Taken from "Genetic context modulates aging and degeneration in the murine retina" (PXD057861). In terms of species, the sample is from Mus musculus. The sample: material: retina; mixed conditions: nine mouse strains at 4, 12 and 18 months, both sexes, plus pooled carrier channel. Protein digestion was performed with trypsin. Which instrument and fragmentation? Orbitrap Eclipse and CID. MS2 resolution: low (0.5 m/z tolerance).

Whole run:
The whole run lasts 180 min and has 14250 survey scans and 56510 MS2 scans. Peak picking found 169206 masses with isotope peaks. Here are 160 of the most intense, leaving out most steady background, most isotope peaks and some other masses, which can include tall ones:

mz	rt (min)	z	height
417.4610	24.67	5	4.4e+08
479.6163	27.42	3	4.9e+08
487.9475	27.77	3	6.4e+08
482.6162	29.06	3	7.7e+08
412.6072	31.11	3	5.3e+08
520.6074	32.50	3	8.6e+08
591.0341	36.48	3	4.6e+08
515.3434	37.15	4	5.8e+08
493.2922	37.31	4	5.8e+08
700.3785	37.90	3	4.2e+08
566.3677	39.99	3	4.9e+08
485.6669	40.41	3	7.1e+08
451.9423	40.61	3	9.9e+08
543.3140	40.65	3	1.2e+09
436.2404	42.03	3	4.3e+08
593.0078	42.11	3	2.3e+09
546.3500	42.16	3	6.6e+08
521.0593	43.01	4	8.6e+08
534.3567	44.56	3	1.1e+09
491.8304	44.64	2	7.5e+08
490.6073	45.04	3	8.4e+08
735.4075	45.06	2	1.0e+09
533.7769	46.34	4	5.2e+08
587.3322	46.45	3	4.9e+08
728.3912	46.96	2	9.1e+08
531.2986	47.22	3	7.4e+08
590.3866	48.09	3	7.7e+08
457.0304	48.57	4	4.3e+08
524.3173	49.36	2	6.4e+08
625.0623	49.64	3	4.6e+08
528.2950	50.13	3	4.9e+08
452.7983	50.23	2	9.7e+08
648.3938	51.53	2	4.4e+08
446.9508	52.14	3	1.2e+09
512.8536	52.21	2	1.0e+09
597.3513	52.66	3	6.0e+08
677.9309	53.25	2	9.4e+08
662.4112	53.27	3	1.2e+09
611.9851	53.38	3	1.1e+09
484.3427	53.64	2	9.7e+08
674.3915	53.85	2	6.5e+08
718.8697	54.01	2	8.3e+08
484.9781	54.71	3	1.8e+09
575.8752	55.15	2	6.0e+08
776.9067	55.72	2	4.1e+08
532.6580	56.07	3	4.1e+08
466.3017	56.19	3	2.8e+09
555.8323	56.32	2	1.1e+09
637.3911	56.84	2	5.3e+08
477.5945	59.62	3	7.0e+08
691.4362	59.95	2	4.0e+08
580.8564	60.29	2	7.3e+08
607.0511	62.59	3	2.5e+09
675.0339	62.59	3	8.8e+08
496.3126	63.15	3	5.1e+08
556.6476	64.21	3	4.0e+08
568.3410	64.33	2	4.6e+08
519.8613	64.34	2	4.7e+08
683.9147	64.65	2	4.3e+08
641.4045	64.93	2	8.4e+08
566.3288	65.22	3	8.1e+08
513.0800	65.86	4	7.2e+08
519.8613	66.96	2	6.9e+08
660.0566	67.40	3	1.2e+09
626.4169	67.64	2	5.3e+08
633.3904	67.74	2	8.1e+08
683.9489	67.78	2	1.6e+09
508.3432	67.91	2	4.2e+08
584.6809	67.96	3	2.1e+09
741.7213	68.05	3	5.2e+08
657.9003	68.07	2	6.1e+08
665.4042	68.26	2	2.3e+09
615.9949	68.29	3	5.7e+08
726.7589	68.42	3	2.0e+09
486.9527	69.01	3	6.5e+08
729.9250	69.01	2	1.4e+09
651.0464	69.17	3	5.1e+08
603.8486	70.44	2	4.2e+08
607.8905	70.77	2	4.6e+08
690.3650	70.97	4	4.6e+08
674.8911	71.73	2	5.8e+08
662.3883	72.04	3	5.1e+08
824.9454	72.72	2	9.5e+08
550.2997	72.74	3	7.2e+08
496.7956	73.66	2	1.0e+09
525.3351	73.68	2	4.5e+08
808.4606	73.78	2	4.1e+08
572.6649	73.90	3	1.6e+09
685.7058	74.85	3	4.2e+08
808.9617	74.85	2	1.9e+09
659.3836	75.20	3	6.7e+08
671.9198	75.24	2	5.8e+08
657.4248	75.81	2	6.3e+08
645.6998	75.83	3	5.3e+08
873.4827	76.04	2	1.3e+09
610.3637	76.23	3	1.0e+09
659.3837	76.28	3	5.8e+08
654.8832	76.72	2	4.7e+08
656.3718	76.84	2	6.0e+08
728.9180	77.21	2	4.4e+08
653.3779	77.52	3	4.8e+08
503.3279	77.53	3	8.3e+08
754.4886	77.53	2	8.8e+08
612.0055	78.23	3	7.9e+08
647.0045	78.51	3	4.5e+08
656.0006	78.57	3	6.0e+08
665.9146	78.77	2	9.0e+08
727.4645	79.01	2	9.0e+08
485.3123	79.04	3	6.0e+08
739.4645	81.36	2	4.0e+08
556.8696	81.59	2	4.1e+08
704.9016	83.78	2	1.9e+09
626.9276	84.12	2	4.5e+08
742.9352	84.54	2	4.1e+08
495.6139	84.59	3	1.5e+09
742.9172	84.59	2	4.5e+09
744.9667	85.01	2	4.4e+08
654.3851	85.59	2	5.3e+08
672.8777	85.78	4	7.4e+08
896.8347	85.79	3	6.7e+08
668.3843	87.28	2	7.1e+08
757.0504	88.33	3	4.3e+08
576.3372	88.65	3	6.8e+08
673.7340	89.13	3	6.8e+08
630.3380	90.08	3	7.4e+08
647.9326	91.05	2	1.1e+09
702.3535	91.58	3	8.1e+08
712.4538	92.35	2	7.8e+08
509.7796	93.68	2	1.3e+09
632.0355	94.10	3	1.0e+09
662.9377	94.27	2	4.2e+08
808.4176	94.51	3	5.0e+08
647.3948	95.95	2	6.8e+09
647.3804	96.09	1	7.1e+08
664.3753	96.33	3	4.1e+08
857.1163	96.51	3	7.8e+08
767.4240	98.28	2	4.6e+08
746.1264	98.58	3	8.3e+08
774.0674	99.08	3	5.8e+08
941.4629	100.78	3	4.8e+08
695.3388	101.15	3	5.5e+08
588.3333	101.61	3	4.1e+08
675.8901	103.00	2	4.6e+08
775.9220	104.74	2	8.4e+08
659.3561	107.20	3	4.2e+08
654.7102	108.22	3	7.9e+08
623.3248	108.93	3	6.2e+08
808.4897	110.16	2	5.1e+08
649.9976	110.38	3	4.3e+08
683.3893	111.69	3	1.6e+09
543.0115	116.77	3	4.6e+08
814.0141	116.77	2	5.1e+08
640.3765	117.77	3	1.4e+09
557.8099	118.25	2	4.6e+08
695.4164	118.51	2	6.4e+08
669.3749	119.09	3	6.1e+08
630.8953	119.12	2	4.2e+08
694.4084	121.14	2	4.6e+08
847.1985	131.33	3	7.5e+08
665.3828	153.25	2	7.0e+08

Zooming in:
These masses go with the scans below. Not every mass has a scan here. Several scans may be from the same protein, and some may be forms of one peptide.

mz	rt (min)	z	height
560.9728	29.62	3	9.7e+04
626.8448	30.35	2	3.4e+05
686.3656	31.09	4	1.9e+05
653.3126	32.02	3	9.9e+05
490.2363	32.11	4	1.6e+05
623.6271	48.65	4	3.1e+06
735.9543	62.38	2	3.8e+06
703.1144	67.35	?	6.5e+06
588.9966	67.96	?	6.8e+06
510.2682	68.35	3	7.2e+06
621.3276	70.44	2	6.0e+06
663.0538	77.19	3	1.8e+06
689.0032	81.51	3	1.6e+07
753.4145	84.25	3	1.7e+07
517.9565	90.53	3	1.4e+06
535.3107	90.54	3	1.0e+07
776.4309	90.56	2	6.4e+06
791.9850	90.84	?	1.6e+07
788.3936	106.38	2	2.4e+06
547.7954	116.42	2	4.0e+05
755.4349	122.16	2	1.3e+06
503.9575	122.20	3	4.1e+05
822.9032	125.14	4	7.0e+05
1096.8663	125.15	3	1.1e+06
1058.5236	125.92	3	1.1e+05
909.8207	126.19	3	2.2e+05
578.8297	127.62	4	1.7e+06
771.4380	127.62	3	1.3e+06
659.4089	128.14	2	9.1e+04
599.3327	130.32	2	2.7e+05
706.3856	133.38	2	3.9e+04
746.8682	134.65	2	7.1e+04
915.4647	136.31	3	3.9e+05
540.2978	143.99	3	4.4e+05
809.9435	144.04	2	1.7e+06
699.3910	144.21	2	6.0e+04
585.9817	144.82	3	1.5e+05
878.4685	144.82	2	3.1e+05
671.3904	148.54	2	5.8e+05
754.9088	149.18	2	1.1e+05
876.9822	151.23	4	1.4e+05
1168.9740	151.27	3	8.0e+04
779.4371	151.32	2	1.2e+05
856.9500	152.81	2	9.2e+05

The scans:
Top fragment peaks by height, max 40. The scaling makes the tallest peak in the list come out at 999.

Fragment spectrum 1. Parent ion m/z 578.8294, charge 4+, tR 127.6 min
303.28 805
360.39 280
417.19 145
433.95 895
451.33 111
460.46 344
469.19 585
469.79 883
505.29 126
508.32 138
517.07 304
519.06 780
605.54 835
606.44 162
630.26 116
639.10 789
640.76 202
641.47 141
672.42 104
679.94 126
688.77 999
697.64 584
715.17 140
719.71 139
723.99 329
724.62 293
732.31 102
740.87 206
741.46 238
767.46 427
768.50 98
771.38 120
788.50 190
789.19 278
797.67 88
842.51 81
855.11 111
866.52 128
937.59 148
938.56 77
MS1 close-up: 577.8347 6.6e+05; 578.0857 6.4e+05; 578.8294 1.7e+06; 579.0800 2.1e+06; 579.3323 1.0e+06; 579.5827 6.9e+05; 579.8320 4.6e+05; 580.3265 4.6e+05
Possible sequences: {"(tmtpro)-TVFDVAVDELSLNPGK(tmtpro)": 0.99}
Identified fragments: 303.28 -> y(3)²⁺, 360.39 -> y(4)²⁺, 451.33 -> y(1), 460.46 -> y(6)²⁺, 505.29 -> b(2), 508.32 -> y(2), 517.07 -> y(7)²⁺, 605.54 -> y(3), 606.44 -> y(3) isotope, 639.10 -> y(9)²⁺, 640.76 -> b(9)²⁺, 688.77 -> y(10)²⁺, 697.64 -> b(10)²⁺, 715.17 -> y(11)-H2O²⁺, 719.71 -> y(4), 723.99 -> y(11)²⁺, 740.87 -> b(11)²⁺, 767.46 -> b(4), 768.50 -> b(4) isotope, 788.50 -> b(12)-H2O²⁺, 797.67 -> b(12)²⁺, 866.52 -> b(5), 937.59 -> b(6), 938.56 -> b(6) isotope

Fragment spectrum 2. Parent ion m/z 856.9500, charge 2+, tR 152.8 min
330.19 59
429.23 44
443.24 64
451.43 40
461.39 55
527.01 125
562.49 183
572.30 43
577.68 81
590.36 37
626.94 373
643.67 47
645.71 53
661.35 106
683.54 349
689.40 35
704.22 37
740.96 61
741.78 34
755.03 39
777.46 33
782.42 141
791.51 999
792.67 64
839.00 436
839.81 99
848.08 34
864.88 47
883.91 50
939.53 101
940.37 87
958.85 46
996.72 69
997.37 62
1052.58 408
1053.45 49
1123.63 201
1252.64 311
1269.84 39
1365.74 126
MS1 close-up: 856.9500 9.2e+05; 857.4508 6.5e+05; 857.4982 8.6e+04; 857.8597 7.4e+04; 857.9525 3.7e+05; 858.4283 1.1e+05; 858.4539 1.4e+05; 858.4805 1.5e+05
Possible sequences: {"(tmtpro)-TAFDEAIAELDTL": 0.90}
Identified fragments: 330.19 -> y(3)-H2O, 443.24 -> y(4)-H2O, 461.39 -> y(4), 572.30 -> y(5)-H2O, 590.36 -> y(5), 661.35 -> y(6), 848.08 -> precursor-H2O²⁺, 939.53 -> b(6), 1052.58 -> b(7), 1053.45 -> b(7) isotope, 1123.63 -> b(8), 1252.64 -> b(9), 1365.74 -> b(10)

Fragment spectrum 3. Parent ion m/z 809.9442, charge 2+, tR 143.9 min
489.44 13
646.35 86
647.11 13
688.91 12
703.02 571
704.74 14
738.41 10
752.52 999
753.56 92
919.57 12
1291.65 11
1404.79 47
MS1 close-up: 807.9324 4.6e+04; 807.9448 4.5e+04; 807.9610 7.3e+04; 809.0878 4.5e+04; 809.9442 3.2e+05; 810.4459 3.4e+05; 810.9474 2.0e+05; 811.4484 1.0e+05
Possible sequences: {"(tmtpro)-ALPFWNEEIVP": 0.90}
Identified fragments: 489.44 -> b(2), 919.57 -> b(5), 1291.65 -> b(8), 1404.79 -> b(9)

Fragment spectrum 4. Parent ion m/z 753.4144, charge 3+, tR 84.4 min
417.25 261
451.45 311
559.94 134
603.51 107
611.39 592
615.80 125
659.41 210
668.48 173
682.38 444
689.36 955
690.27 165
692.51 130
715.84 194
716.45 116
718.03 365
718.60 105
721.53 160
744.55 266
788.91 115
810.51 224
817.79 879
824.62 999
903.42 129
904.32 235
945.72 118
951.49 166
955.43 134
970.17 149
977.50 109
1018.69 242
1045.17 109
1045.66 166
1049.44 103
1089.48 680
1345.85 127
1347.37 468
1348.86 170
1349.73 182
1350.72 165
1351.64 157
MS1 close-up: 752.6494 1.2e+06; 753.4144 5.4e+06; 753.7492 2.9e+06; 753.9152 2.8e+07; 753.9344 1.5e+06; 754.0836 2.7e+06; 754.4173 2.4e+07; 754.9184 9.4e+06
Possible sequences: unknown

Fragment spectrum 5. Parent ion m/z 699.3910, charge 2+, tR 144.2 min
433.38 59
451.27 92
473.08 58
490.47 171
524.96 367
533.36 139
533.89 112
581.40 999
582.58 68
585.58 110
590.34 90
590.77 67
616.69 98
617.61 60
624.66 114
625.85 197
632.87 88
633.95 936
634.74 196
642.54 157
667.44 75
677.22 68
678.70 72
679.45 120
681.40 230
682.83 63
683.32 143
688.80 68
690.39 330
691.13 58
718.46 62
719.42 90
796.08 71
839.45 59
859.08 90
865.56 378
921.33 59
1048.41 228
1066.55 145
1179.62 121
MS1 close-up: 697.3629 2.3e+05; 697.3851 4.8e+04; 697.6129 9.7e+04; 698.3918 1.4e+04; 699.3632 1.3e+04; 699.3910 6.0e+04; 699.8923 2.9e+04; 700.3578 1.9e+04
Possible sequences: {"(tmtpro)-FNIWGGSLSL": 0.85}
Identified fragments: 533.36 -> y(6), 679.45 -> b(3), 690.39 -> precursor-H2O²⁺, 719.42 -> y(7), 865.56 -> b(4), 1066.55 -> b(7), 1179.62 -> b(8)

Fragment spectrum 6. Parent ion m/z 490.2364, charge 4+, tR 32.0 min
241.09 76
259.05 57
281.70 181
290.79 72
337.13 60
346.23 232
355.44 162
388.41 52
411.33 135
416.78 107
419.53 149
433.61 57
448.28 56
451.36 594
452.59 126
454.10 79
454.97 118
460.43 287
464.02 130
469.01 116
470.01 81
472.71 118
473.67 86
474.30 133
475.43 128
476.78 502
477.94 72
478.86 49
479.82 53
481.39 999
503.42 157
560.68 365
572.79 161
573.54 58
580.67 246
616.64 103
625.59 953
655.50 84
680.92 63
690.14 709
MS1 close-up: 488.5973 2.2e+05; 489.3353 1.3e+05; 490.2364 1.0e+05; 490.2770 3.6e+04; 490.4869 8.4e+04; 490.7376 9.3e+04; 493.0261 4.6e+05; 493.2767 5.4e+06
Possible sequences: {"(tmtpro)-HNMC(cam)GDTEEEK(tmtpro)": 0.98}
Identified fragments: 290.79 -> y(2)²⁺, 355.44 -> y(3)²⁺, 451.36 -> y(1), 560.68 -> b(7)²⁺, 625.59 -> b(8)²⁺, 680.92 -> b(9)-H2O²⁺, 690.14 -> b(9)²⁺

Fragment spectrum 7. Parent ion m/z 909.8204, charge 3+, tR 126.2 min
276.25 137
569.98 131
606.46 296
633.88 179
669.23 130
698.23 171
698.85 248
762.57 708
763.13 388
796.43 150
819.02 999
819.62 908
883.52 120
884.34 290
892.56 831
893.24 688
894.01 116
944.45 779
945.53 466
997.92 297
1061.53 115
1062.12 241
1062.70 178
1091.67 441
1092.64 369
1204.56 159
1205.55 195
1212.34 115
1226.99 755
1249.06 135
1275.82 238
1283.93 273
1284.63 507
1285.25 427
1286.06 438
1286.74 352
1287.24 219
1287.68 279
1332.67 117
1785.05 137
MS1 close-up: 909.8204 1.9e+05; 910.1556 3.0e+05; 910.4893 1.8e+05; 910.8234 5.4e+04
Possible sequences: {"(tmtpro)-WDK(tmtpro)VEEQLFPLIDDDTR": 0.99}
Identified fragments: 276.25 -> y(2), 606.46 -> b(2), 633.88 -> b(5)²⁺, 698.85 -> b(6)²⁺, 762.57 -> b(7)²⁺, 819.02 -> b(8)²⁺, 883.52 -> b(9)-H2O²⁺, 892.56 -> b(9)²⁺, 944.45 -> y(8), 945.53 -> y(8) isotope, 997.92 -> b(11)²⁺, 1061.53 -> y(15)²⁺, 1091.67 -> y(9), 1092.64 -> y(9) isotope, 1204.56 -> y(10), 1226.99 -> b(15)²⁺, 1332.67 -> y(11)

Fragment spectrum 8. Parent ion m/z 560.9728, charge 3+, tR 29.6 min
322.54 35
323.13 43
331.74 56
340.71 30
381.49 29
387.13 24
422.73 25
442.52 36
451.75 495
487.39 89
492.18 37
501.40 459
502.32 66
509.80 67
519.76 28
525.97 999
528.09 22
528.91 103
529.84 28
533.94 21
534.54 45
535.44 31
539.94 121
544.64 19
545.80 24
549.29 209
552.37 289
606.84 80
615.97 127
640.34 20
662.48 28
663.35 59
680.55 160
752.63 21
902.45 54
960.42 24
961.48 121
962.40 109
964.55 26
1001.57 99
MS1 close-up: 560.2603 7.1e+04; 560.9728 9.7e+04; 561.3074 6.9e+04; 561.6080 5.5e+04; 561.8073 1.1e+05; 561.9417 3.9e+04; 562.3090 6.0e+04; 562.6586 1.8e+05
Possible sequences: {"(tmtpro)-HSDEEVQTK(tmtpro)": 0.99}
Identified fragments: 442.52 -> b(1), 451.75 -> b(5)²⁺, 501.40 -> a(2) or b(6)²⁺, 552.37 -> y(2), 606.84 -> b(8)-H2O²⁺, 615.97 -> b(8)²⁺, 662.48 -> y(3)-H2O, 680.55 -> y(3), 902.45 -> b(5), 1001.57 -> b(6)

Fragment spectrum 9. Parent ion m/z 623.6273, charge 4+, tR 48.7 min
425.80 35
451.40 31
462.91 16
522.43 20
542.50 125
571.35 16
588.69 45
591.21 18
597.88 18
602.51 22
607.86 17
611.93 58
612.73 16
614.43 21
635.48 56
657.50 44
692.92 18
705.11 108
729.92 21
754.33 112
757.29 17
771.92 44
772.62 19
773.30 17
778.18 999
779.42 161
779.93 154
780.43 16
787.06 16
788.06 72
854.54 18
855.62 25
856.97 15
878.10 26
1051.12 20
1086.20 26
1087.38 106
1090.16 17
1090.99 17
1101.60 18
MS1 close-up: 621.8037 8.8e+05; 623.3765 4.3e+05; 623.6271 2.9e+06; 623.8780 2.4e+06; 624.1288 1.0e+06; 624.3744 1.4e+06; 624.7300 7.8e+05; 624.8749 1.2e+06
Possible sequences: {"(tmtpro)-K(tmtpro)LQEDADK(tmtpro)EAK(tmtpro)": 0.99}
Identified fragments: 425.80 -> b(2)²⁺, 451.40 -> y(1), 522.43 -> y(2), 611.93 -> b(5)²⁺, 635.48 -> y(6)²⁺, 657.50 -> b(9)³⁺, 705.11 -> b(7)²⁺, 878.10 -> y(10)²⁺

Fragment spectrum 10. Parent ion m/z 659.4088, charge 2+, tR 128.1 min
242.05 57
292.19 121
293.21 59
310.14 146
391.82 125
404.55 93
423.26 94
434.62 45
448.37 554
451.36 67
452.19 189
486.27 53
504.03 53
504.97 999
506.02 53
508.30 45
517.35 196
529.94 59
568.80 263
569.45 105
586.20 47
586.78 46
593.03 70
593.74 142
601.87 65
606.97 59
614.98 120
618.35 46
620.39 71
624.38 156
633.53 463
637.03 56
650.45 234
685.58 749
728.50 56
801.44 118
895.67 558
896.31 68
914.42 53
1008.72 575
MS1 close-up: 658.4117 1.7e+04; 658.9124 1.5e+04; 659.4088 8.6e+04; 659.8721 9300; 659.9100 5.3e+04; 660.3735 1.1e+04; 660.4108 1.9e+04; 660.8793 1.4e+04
Possible sequences: {"(tmtpro)-VLPAPILQY": 0.99}
Identified fragments: 292.19 -> y(2)-H2O, 310.14 -> y(2), 423.26 -> y(3), 517.35 -> b(2), 633.53 -> y(5), 650.45 -> precursor-H2O²⁺, 685.58 -> b(4), 801.44 -> y(7), 895.67 -> b(6), 1008.72 -> b(7)

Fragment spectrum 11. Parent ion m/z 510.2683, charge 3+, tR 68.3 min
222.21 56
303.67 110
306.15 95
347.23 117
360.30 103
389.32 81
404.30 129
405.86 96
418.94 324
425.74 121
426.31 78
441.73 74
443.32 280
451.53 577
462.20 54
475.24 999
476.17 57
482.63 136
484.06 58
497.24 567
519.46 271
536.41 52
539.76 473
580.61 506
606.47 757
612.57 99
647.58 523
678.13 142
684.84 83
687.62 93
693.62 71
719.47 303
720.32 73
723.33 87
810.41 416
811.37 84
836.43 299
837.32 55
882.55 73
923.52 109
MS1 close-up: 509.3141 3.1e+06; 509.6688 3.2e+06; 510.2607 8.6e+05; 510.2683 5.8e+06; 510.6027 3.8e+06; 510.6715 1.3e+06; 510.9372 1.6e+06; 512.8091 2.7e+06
Possible sequences: {"(tmtpro)-VDQYLYHMR": 0.99}
Identified fragments: 222.21 -> y(3)²⁺, 303.67 -> y(4)²⁺, 306.15 -> y(2), 360.30 -> y(5)²⁺, 404.30 -> b(1), 405.86 -> b(4)²⁺, 426.31 -> y(3)-NH3, 441.73 -> y(6)²⁺, 443.32 -> y(3), 519.46 -> b(2), 606.47 -> y(4), 612.57 -> b(7)²⁺, 647.58 -> b(3), 678.13 -> b(8)²⁺, 719.47 -> y(5), 720.32 -> y(5) isotope, 810.41 -> b(4), 811.37 -> b(4) isotope, 882.55 -> y(6), 923.52 -> b(5)

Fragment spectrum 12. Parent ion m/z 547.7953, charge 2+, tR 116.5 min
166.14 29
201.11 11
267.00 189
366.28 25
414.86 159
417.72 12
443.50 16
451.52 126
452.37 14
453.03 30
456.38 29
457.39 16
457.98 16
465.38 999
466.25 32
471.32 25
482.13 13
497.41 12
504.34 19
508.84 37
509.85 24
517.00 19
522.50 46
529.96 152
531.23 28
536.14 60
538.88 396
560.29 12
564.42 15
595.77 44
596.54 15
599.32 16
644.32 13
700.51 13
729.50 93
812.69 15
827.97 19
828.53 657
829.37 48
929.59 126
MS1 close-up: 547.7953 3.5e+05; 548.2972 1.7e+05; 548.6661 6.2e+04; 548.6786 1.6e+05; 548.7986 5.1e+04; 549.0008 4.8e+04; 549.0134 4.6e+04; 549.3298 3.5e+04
Possible sequences: {"(tmtpro)-GFGYVTF": 0.90}
Identified fragments: 166.14 -> y(1), 267.00 -> y(2), 366.28 -> y(3), 538.88 -> precursor-H2O²⁺, 729.50 -> b(4), 828.53 -> b(5), 829.37 -> b(5) isotope, 929.59 -> b(6)

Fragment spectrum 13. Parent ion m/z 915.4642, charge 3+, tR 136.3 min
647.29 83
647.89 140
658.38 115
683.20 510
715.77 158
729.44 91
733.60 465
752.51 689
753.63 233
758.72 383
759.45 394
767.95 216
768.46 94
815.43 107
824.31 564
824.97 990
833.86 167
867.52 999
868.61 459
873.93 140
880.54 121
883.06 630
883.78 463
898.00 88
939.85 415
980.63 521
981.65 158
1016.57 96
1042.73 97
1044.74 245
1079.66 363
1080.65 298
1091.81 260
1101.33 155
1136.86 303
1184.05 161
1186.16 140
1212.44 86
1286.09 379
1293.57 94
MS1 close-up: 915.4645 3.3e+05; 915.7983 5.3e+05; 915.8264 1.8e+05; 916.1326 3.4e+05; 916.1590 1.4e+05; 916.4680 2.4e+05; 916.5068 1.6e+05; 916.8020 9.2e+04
Possible sequences: {"(tmtpro)-ELC(cam)ENDDLATSLVLDPYLGFR": 0.90}
Identified fragments: 733.60 -> b(10)²⁺, 752.51 -> y(6), 753.63 -> y(6) isotope, 767.95 -> b(11)-H2O²⁺, 833.86 -> b(12)²⁺, 867.52 -> y(7), 868.61 -> y(7) isotope, 883.06 -> b(13)²⁺, 898.00 -> y(16)²⁺, 939.85 -> b(14)²⁺, 980.63 -> y(8), 981.65 -> y(8) isotope, 1079.66 -> y(9), 1080.65 -> y(9) isotope, 1184.05 -> b(18)²⁺, 1212.44 -> b(19)²⁺, 1286.09 -> b(20)²⁺, 1293.57 -> b(8)

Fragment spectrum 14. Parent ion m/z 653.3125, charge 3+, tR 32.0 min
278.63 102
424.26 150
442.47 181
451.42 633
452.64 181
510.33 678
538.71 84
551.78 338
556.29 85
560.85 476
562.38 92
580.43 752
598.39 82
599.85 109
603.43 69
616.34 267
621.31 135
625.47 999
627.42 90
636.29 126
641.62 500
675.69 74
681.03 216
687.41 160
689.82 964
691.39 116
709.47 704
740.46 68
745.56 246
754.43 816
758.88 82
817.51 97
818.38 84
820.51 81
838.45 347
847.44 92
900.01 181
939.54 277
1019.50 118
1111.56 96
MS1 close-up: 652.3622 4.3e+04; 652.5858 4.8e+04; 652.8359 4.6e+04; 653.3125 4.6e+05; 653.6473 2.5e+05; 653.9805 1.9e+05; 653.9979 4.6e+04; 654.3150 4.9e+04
The same neutral mass as scan 6, at another charge and at about the same time. The peaks in common include that scan's b(7)²⁺, b(8)²⁺, b(9)²⁺ and y(1).
Possible sequences: {"(tmtpro)-HNMC(cam)GDTEEEK(tmtpro)": 0.99}
Identified fragments: 278.63 -> b(2)²⁺, 424.26 -> b(4)²⁺, 442.47 -> b(1), 451.42 -> y(1), 510.33 -> b(6)²⁺, 551.78 -> b(7)-H2O²⁺, 556.29 -> b(2) or y(7)²⁺, 560.85 -> b(7)²⁺, 562.38 -> y(2)-H2O, 580.43 -> y(2), 616.34 -> b(8)-H2O²⁺, 625.47 -> b(8)²⁺, 627.42 -> y(8)-H2O²⁺, 636.29 -> y(8)²⁺, 681.03 -> b(9)-H2O²⁺, 687.41 -> b(3), 689.82 -> b(9)²⁺, 691.39 -> y(3)-H2O, 709.47 -> y(3), 745.56 -> b(10)-H2O²⁺, 754.43 -> b(10)²⁺, 758.88 -> y(10)²⁺, 820.51 -> y(4)-H2O, 838.45 -> y(4), 847.44 -> b(4), 939.54 -> y(5), 1019.50 -> b(6), 1111.56 -> y(7)

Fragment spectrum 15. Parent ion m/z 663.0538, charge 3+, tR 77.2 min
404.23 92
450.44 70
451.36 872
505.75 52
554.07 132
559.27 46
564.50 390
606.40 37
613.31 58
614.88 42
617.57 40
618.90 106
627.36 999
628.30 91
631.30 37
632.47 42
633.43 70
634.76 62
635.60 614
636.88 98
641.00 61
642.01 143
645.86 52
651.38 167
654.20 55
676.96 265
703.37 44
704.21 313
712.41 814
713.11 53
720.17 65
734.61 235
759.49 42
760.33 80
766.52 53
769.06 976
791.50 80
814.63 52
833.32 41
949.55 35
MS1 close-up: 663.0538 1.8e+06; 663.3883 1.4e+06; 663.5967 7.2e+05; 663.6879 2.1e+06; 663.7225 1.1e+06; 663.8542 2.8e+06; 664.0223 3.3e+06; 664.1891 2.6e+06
Possible sequences: {"(tmtpro)-VTQASSNNFVAIK(tmtpro)": 0.99}
Identified fragments: 404.23 -> b(1), 451.36 -> y(1), 554.07 -> b(8)²⁺, 564.50 -> y(2), 627.36 -> b(9)²⁺, 633.43 -> b(3), 635.60 -> y(3), 676.96 -> b(10)²⁺, 712.41 -> b(11)²⁺, 734.61 -> y(4), 769.06 -> b(12)²⁺, 791.50 -> b(5)

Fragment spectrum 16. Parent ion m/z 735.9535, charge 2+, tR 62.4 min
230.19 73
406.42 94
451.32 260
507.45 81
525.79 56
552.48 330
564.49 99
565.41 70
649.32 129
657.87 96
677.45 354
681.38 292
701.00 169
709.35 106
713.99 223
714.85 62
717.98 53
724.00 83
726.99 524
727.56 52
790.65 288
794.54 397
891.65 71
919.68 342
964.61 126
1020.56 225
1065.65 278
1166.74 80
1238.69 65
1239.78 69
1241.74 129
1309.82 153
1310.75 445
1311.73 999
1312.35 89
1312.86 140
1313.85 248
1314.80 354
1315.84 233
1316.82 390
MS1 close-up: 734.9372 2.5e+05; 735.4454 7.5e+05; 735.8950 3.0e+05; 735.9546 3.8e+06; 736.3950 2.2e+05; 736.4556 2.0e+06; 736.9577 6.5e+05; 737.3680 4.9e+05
Possible sequences: {"(tmtpro)-TTGIIETK(tmtpro)": 0.99}
Identified fragments: 406.42 -> b(1), 451.32 -> y(1), 507.45 -> b(2), 552.48 -> y(2), 564.49 -> b(3), 677.45 -> b(4), 681.38 -> y(3), 726.99 -> precursor-H2O²⁺, 790.65 -> b(5), 794.54 -> y(4), 891.65 -> a(6), 919.68 -> b(6), 964.61 -> y(6), 1020.56 -> b(7), 1065.65 -> y(7)

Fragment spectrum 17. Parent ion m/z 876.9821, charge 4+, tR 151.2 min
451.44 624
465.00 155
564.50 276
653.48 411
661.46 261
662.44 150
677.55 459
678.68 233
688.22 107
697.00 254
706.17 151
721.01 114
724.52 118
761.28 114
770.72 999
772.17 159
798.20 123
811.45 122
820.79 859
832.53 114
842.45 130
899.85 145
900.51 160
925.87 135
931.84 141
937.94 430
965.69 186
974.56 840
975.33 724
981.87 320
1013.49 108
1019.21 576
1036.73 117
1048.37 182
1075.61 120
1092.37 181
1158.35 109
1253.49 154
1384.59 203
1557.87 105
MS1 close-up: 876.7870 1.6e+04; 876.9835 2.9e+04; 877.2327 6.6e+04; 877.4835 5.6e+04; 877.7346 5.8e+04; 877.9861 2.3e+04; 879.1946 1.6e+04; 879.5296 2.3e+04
Possible sequences: {"(tmtpro)-GVSLPLGFTFSFPC(cam)QQNSLDQSILLK(tmtpro)": 0.90}
Identified fragments: 451.44 -> y(1), 465.00 -> b(7)²⁺, 564.50 -> y(2), 661.46 -> b(4), 662.44 -> b(4) isotope, 677.55 -> y(3), 678.68 -> y(3) isotope, 706.17 -> b(11)²⁺, 925.87 -> y(13)²⁺, 965.69 -> y(14)-H2O²⁺, 974.56 -> y(14)²⁺, 1048.37 -> y(15)²⁺, 1075.61 -> b(8), 1557.87 -> b(12)

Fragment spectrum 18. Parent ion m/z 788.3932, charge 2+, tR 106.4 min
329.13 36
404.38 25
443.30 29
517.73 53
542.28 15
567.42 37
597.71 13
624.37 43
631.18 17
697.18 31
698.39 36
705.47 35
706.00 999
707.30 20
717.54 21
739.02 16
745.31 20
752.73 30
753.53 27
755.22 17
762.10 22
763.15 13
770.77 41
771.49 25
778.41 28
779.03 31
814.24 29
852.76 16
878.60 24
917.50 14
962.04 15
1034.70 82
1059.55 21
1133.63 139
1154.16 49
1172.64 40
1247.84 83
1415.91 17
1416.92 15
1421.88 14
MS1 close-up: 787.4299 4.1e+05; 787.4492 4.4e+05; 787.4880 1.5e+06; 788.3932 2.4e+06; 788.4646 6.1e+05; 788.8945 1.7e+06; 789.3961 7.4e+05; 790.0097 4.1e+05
Possible sequences: {"(tmtpro)-VLNC(cam)NEVNYF": 0.99}
Identified fragments: 329.13 -> y(2), 404.38 -> b(1), 443.30 -> y(3), 517.73 -> b(2), 542.28 -> y(4), 1034.70 -> b(6), 1059.55 -> y(8), 1133.63 -> b(7), 1172.64 -> y(9), 1247.84 -> b(8)

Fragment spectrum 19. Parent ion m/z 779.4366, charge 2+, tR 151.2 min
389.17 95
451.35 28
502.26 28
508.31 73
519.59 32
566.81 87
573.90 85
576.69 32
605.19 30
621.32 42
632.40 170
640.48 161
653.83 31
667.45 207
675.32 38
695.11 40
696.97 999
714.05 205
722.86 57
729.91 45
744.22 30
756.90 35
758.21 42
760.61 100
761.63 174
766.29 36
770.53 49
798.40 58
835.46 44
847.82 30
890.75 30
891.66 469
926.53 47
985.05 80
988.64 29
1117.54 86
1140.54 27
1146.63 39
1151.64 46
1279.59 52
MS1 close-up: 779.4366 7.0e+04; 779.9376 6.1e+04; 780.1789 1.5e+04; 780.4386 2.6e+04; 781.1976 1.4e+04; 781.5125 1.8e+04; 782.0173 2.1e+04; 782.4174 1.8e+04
Possible sequences: {"(tmtpro)-LTLQMPYQLF": 0.99}
Identified fragments: 389.17 -> y(3)-H2O, 519.59 -> b(2), 632.40 -> b(3), 667.45 -> y(5), 760.61 -> b(4), 770.53 -> precursor-H2O²⁺, 798.40 -> y(6), 891.66 -> b(5), 926.53 -> y(7), 988.64 -> b(6), 1140.54 -> y(9), 1151.64 -> b(7), 1279.59 -> b(8)

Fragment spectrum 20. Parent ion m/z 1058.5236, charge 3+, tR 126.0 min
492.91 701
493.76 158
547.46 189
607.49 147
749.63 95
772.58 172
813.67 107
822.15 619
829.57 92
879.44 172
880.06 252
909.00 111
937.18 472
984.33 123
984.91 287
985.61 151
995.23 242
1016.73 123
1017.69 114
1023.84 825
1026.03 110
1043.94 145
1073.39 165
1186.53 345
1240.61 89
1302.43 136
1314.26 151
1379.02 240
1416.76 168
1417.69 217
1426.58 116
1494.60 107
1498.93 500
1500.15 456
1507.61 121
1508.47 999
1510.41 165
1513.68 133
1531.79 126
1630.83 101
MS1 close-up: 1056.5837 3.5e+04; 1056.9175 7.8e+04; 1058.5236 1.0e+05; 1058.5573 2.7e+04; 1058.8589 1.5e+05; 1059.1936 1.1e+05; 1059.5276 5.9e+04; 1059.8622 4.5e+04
Possible sequences: {"(tmtpro)-LEFTIYDDDDVSPFLDGLEERPQR": 0.90}
Identified fragments: 492.91 -> y(8)²⁺, 547.46 -> b(2), 772.58 -> y(13)²⁺, 822.15 -> y(14)²⁺, 879.44 -> y(15)²⁺, 937.18 -> y(16)²⁺, 985.61 -> y(17)-H2O²⁺, 1186.53 -> b(7), 1240.61 -> y(21)²⁺, 1314.26 -> y(22)²⁺, 1379.02 -> y(23)²⁺ or b(21)-H2O²⁺, 1416.76 -> b(9), 1513.68 -> b(10)-H2O, 1531.79 -> b(10), 1630.83 -> b(11)

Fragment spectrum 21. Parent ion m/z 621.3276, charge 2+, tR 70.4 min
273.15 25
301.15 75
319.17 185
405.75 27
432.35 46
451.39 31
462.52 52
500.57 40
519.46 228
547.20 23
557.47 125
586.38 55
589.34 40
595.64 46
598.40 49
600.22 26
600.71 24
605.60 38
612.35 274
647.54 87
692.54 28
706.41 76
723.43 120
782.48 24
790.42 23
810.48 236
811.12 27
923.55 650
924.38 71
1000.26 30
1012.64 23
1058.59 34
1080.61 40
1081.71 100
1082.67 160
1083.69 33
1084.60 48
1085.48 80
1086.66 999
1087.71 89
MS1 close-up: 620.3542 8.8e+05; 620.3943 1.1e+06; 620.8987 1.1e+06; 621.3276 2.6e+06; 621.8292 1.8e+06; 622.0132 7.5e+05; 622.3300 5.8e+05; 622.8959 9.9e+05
Against scan 11, this peptide measures about 287.14 Da lighter. The peaks in common include scan 11's b(2), b(3), b(4) and b(5). Shifted by that mass: scan 11's y(4) to 319.17 (y(2) here), y(5) to 432.35 (y(3) here).
Possible sequences: {"(tmtpro)-VDQYLYH": 0.99}
Identified fragments: 301.15 -> y(2)-H2O, 319.17 -> y(2), 432.35 -> y(3), 519.46 -> b(2), 612.35 -> precursor-H2O²⁺, 647.54 -> b(3), 706.41 -> y(5)-NH3, 723.43 -> y(5), 782.48 -> a(4), 810.48 -> b(4), 923.55 -> b(5), 924.38 -> b(5) isotope, 1086.66 -> b(6), 1087.71 -> b(6) isotope

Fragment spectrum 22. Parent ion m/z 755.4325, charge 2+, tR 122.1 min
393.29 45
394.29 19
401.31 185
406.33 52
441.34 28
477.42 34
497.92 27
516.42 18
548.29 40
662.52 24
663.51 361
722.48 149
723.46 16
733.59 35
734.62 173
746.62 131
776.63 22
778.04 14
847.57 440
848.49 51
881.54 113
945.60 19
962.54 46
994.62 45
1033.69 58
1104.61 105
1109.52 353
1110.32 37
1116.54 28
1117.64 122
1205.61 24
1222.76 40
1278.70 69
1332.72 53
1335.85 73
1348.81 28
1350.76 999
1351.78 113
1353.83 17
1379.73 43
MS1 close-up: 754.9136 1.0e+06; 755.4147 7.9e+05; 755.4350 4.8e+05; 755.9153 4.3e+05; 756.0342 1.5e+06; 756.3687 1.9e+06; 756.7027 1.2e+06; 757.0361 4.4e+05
Possible sequences: {"(tmtpro)-TAADAFLDLIR": 0.99}
Identified fragments: 401.31 -> y(3), 406.33 -> b(1), 477.42 -> b(2), 516.42 -> y(4), 548.29 -> b(3), 663.51 -> b(4), 734.62 -> b(5), 746.62 -> precursor-H2O²⁺, 776.63 -> y(6), 847.57 -> y(7), 848.49 -> y(7) isotope, 881.54 -> b(6), 945.60 -> y(8)-NH3, 962.54 -> y(8), 994.62 -> b(7), 1033.69 -> y(9), 1104.61 -> y(10), 1109.52 -> b(8), 1110.32 -> b(8) isotope, 1222.76 -> b(9), 1335.85 -> b(10)

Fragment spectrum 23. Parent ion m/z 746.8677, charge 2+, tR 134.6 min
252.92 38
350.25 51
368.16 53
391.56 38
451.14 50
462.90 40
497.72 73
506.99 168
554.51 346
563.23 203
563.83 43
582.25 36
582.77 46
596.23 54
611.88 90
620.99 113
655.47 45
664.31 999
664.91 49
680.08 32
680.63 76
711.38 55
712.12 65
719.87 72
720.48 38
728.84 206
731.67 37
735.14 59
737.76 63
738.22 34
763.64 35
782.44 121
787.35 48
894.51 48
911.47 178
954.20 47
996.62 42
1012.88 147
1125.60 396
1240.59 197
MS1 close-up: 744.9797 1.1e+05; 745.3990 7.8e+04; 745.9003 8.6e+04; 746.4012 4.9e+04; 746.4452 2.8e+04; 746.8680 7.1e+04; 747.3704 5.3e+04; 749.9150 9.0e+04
Possible sequences: {"(tmtpro)-SFGWETLDSF": 0.99}
Identified fragments: 350.25 -> y(3)-H2O, 368.16 -> y(3), 582.25 -> y(5), 596.23 -> b(3), 711.38 -> y(6), 782.44 -> b(4), 911.47 -> b(5), 1125.60 -> b(7), 1240.59 -> b(8)

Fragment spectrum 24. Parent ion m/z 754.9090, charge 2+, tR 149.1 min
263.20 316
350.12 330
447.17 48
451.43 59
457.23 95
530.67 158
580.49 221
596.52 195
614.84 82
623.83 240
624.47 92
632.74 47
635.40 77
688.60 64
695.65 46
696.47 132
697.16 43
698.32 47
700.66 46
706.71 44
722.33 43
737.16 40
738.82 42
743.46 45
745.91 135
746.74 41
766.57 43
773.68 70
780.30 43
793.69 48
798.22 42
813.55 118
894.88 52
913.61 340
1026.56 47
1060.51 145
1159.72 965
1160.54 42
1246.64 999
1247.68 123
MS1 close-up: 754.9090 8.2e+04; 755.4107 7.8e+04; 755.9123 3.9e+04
Possible sequences: {"(tmtpro)-FYQGIFVSPF": 0.99}
Identified fragments: 263.20 -> y(2), 350.12 -> y(3), 596.52 -> y(5), 743.46 -> b(3), 745.91 -> precursor-H2O²⁺, 766.57 -> y(7), 913.61 -> b(5), 1060.51 -> b(6), 1159.72 -> b(7), 1160.54 -> b(7) isotope, 1246.64 -> b(8), 1247.68 -> b(8) isotope

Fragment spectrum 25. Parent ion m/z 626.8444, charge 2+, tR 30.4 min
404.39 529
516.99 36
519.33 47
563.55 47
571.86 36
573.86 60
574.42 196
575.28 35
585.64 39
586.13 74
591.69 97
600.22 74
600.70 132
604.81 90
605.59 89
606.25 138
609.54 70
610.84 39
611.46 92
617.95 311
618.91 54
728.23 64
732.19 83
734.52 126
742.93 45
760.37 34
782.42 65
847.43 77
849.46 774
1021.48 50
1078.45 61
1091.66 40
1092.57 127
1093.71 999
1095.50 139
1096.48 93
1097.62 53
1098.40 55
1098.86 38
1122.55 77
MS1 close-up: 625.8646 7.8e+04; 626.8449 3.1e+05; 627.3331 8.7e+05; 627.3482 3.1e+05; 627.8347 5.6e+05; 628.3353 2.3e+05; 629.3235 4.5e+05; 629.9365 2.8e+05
Possible sequences: {"(tmtpro)-TSQIDTQR": 0.98}
Identified fragments: 404.39 -> y(3), 519.33 -> y(4), 617.95 -> precursor-H2O²⁺, 734.52 -> b(4), 760.37 -> y(6), 847.43 -> y(7), 849.46 -> b(5), 1078.45 -> b(7)

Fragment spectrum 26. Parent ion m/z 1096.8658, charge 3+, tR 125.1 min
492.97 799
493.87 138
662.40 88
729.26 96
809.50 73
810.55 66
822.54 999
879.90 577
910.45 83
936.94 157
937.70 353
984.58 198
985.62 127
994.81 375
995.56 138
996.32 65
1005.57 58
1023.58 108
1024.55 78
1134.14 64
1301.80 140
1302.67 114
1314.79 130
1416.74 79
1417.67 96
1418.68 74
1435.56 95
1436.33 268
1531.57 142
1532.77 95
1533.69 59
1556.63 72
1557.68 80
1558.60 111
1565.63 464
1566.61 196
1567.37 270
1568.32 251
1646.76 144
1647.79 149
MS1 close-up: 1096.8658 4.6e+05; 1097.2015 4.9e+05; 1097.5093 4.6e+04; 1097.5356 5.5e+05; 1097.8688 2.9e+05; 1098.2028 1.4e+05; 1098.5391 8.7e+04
Relative to scan 20, the neutral mass is about 115.03 Da heavier. Recurring here: that scan's y(8)²⁺, y(15)²⁺ and y(16)²⁺. Shifted by that mass: scan 20's b(2) to 662.40 (b(3) here), b(7) to 1301.80 (b(8) here), b(10) to 1646.76 (b(11) here).
Possible sequences: {"(tmtpro)-DLEFTIYDDDDVSPFLDGLEERPQR": 0.99}
Identified fragments: 492.97 -> y(8)²⁺, 662.40 -> b(3), 729.26 -> y(12)²⁺, 809.50 -> b(4), 879.90 -> y(15)²⁺, 910.45 -> b(5), 936.94 -> y(16)²⁺, 984.58 -> y(8), 985.62 -> y(8) isotope, 994.81 -> y(17)²⁺, 1005.57 -> b(6)-H2O, 1023.58 -> b(6), 1024.55 -> b(6) isotope, 1301.80 -> b(8), 1416.74 -> b(9), 1435.56 -> y(24)²⁺, 1436.33 -> b(22)-H2O²⁺, 1557.68 -> b(24)²⁺, 1646.76 -> b(11), 1647.79 -> b(11) isotope

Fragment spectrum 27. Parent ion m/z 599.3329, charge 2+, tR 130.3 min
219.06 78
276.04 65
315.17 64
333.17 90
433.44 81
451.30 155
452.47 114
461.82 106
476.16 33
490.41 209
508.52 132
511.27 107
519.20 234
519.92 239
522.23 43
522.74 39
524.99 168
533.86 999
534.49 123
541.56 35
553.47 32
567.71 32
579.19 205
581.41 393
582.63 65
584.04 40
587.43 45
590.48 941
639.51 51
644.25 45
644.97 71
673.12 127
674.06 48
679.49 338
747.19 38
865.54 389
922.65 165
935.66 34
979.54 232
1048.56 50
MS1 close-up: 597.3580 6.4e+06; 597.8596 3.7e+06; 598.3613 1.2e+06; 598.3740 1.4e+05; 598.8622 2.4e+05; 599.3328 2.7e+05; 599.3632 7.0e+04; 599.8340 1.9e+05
Compared with scan 5, the neutral mass is about 200.12 Da lighter. Shared peaks include scan 5's b(3) and b(4). Moved by the same mass: scan 5's b(8) to 979.54 (b(6) here), y(6) to 333.17 (y(4) here), y(7) to 519.20 (y(5) here).
Possible sequences: {"(tmtpro)-FNIWGGSL": 0.99}
Identified fragments: 219.06 -> y(2), 276.04 -> y(3), 315.17 -> y(4)-H2O, 333.17 -> y(4), 519.20 -> y(5), 590.48 -> precursor-H2O²⁺, 679.49 -> b(3), 865.54 -> b(4), 922.65 -> b(5), 979.54 -> b(6), 1048.56 -> b(7)-H2O

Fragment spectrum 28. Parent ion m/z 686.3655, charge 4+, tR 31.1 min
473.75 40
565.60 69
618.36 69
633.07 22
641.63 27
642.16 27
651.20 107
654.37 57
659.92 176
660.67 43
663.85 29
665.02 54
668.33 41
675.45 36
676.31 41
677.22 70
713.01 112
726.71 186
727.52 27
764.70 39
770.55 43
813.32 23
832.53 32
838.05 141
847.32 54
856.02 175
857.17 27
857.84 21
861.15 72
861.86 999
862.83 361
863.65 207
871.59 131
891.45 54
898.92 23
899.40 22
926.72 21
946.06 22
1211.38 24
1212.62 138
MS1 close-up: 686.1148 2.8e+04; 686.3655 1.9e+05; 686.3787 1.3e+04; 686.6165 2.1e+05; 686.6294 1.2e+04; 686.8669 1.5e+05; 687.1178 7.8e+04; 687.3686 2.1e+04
Possible sequences: {"(tmtpro)-QNENRPC(cam)DTK(tmtpro)PNDNK(tmtpro)": 0.99}
Identified fragments: 473.75 -> b(5)²⁺, 651.20 -> b(8)-H2O²⁺ or b(8)-NH3²⁺, 659.92 -> b(8)²⁺, 676.31 -> b(3), 713.01 -> y(7)²⁺, 726.71 -> b(13)³⁺ or y(13)-H2O³⁺, 770.55 -> y(8)²⁺, 891.45 -> y(5), 898.92 -> y(10)²⁺, 926.72 -> b(10)²⁺

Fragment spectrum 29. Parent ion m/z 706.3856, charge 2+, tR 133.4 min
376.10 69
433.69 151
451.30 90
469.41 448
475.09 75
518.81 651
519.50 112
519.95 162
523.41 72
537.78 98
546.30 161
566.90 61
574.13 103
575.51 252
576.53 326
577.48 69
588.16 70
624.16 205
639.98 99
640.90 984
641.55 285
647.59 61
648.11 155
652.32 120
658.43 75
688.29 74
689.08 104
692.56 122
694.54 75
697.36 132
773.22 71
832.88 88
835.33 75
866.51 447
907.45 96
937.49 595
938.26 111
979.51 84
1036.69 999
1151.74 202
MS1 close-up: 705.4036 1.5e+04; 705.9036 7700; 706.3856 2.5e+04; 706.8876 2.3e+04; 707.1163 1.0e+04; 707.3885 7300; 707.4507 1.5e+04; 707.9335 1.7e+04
Possible sequences: {"(tmtpro)-TVFDVAVDEL": 0.99}
Identified fragments: 376.10 -> y(3), 475.09 -> y(4), 546.30 -> y(5), 652.32 -> b(3), 697.36 -> precursor-H2O²⁺, 866.51 -> b(5), 907.45 -> y(8), 937.49 -> b(6), 1036.69 -> b(7), 1151.74 -> b(8)

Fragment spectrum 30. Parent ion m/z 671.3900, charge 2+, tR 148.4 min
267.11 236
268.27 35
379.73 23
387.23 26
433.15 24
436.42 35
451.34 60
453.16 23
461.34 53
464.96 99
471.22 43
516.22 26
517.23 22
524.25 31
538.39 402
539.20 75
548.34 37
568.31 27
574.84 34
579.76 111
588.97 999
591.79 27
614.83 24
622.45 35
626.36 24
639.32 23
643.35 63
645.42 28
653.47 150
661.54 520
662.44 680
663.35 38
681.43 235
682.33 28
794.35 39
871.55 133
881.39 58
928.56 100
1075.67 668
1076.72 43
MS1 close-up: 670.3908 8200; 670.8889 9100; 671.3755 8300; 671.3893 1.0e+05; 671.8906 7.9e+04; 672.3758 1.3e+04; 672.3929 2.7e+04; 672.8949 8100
Possible sequences: {"(tmtpro)-GVSLPLGFTF": 0.99}
Identified fragments: 267.11 -> y(2), 453.16 -> y(4)-H2O, 461.34 -> b(2), 471.22 -> y(4), 548.34 -> b(3), 643.35 -> b(4)-H2O, 661.54 -> b(4), 662.44 -> precursor-H2O²⁺, 681.43 -> y(6), 682.33 -> y(6) isotope, 794.35 -> y(7), 871.55 -> b(6), 881.39 -> y(8), 928.56 -> b(7), 1075.67 -> b(8), 1076.72 -> b(8) isotope

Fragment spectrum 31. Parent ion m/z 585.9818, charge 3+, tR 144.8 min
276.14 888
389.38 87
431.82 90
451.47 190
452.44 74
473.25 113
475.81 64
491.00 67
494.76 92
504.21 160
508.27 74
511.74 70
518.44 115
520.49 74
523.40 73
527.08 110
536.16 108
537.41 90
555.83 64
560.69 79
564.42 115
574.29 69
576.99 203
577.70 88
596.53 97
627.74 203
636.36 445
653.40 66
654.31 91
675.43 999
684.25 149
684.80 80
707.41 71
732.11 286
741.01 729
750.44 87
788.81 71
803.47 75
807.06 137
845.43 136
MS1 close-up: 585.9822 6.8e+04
Possible sequences: {"(tmtpro)-AFLPESGFTILPC(cam)": 0.99}
Identified fragments: 276.14 -> y(2), 389.38 -> y(3), 504.21 -> b(7)²⁺, 523.40 -> b(2), 577.70 -> b(8)²⁺, 627.74 -> b(9)²⁺, 636.36 -> b(3), 675.43 -> b(10)-H2O²⁺, 684.80 -> b(10)²⁺, 732.11 -> b(11)-H2O²⁺, 741.01 -> b(11)²⁺, 750.44 -> y(6)

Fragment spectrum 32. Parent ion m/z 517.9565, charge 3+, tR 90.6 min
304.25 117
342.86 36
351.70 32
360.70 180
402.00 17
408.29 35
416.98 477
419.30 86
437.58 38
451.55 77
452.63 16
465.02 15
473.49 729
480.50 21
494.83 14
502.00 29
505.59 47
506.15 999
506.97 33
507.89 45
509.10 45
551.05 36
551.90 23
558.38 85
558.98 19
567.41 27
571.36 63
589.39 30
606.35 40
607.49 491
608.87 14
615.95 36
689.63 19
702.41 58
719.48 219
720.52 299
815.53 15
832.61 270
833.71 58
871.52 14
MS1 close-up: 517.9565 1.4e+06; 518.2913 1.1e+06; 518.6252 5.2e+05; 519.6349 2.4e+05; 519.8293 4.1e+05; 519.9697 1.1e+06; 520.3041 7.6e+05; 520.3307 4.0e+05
Possible sequences: {"(tmtpro)-VSDLLLSTDER": 0.99}
Identified fragments: 304.25 -> y(2) or y(5)²⁺, 360.70 -> y(6)²⁺, 416.98 -> b(5)²⁺, 419.30 -> y(3), 473.49 -> b(6)²⁺, 507.89 -> b(7)-H2O²⁺, 558.38 -> b(8)-H2O²⁺, 567.41 -> b(8)²⁺, 606.35 -> b(3), 607.49 -> y(5), 615.95 -> b(9)-H2O²⁺, 719.48 -> b(4), 720.52 -> y(6), 832.61 -> b(5)

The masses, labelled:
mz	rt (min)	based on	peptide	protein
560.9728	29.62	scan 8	(tmtpro)-HSDEEVQTK(tmtpro)	Nipbl
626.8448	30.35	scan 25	(tmtpro)-TSQIDTQR	Alyref
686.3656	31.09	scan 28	(tmtpro)-QNENRPC(cam)DTK(tmtpro)PNDNK(tmtpro)	Nipbl
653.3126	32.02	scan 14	(tmtpro)-HNMC(cam)GDTEEEK(tmtpro)	Gstm5
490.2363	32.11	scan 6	(tmtpro)-HNMC(cam)GDTEEEK(tmtpro)	Gstm5
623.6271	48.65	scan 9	(tmtpro)-K(tmtpro)LQEDADK(tmtpro)EAK(tmtpro)	Gnat2
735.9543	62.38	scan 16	(tmtpro)-TTGIIETK(tmtpro)	Gnat2
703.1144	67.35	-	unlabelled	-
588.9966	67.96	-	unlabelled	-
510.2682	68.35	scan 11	(tmtpro)-VDQYLYHMR	Hk2
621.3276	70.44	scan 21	(tmtpro)-VDQYLYH	Hk2 (or a close relative)
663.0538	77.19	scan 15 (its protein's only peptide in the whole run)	(tmtpro)-VTQASSNNFVAIK(tmtpro)	Ubxn4 (rests on one peptide)
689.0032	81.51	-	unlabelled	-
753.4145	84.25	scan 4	unlabelled	-
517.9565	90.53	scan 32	(tmtpro)-VSDLLLSTDER	Fasn
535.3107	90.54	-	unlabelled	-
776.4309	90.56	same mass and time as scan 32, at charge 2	(tmtpro)-VSDLLLSTDER	Fasn
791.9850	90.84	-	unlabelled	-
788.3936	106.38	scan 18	(tmtpro)-VLNC(cam)NEVNYF	Mapda
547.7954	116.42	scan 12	(tmtpro)-GFGYVTF	Rbm28 (or a close relative)
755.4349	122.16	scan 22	(tmtpro)-TAADAFLDLIR	Slc1a3
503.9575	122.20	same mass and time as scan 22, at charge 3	(tmtpro)-TAADAFLDLIR	Slc1a3
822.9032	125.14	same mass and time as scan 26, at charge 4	(tmtpro)-DLEFTIYDDDDVSPFLDGLEERPQR	Psma1
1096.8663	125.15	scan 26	(tmtpro)-DLEFTIYDDDDVSPFLDGLEERPQR	Psma1
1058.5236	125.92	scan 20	(tmtpro)-LEFTIYDDDDVSPFLDGLEERPQR	Psma1
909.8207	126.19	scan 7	(tmtpro)-WDK(tmtpro)VEEQLFPLIDDDTR	Ctdp1
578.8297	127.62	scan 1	(tmtpro)-TVFDVAVDELSLNPGK(tmtpro)	Hk2
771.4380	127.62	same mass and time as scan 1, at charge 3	(tmtpro)-TVFDVAVDELSLNPGK(tmtpro)	Hk2
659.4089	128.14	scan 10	(tmtpro)-VLPAPILQY	Ago1
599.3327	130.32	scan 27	(tmtpro)-FNIWGGSL	Hadhb
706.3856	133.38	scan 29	(tmtpro)-TVFDVAVDEL	Hk2
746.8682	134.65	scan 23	(tmtpro)-SFGWETLDSF	Usp7
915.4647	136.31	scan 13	(tmtpro)-ELC(cam)ENDDLATSLVLDPYLGFR	Kmt5c
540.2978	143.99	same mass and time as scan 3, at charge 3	(tmtpro)-ALPFWNEEIVP	Pgam1
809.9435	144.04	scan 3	(tmtpro)-ALPFWNEEIVP	Pgam1
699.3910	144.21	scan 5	(tmtpro)-FNIWGGSLSL	Hadhb
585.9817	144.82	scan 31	(tmtpro)-AFLPESGFTILPC(cam)	Kmt5c
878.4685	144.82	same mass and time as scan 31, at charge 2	(tmtpro)-AFLPESGFTILPC(cam)	Kmt5c
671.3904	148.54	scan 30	(tmtpro)-GVSLPLGFTF	Hk2
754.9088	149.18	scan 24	(tmtpro)-FYQGIFVSPF	Cul2
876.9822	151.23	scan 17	(tmtpro)-GVSLPLGFTFSFPC(cam)QQNSLDQSILLK(tmtpro)	Hk2
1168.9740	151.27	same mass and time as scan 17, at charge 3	(tmtpro)-GVSLPLGFTFSFPC(cam)QQNSLDQSILLK(tmtpro)	Hk2
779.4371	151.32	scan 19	(tmtpro)-LTLQMPYQLF	Aldh1l1
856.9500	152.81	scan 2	(tmtpro)-TAFDEAIAELDTL	Ywhaz (or a close relative)

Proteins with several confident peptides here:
- Scans 1, 11, 17, 21, 29 and 30: 6 peptides of Hexokinase-2 (Hk2, O08528). These scans cover residues 22-30, 593-618 and 723-738 of its 917 residues. 1 of the peptides could also come from a close relative.
- Scans 5 and 27: 2 peptides of Trifunctional enzyme subunit beta, mitochondrial (Hadhb, Q99JY0). These scans cover residues 418-427 of its 475 residues.
- Scans 8 and 28: 2 peptides of Nipped-B-like protein (Nipbl, Q6KCD5). These scans cover residues 673-687 and 2177-2185 of its 2798 residues.
- Scans 9 and 16: 2 peptides of Guanine nucleotide-binding protein G(t) subunit alpha-2 (Gnat2, P50149). These scans cover residues 22-32 and 181-188 of its 354 residues.
- Scans 13 and 31: 2 peptides of Histone-lysine N-methyltransferase KMT5C (Kmt5c, Q6Q783). These scans cover residues 10-30 and 99-111 of its 468 residues.
- Scans 20 and 26: 2 peptides of Proteasome subunit alpha type-1 (Psma1, Q9R1P4). These scans cover residues 218-242 of its 263 residues.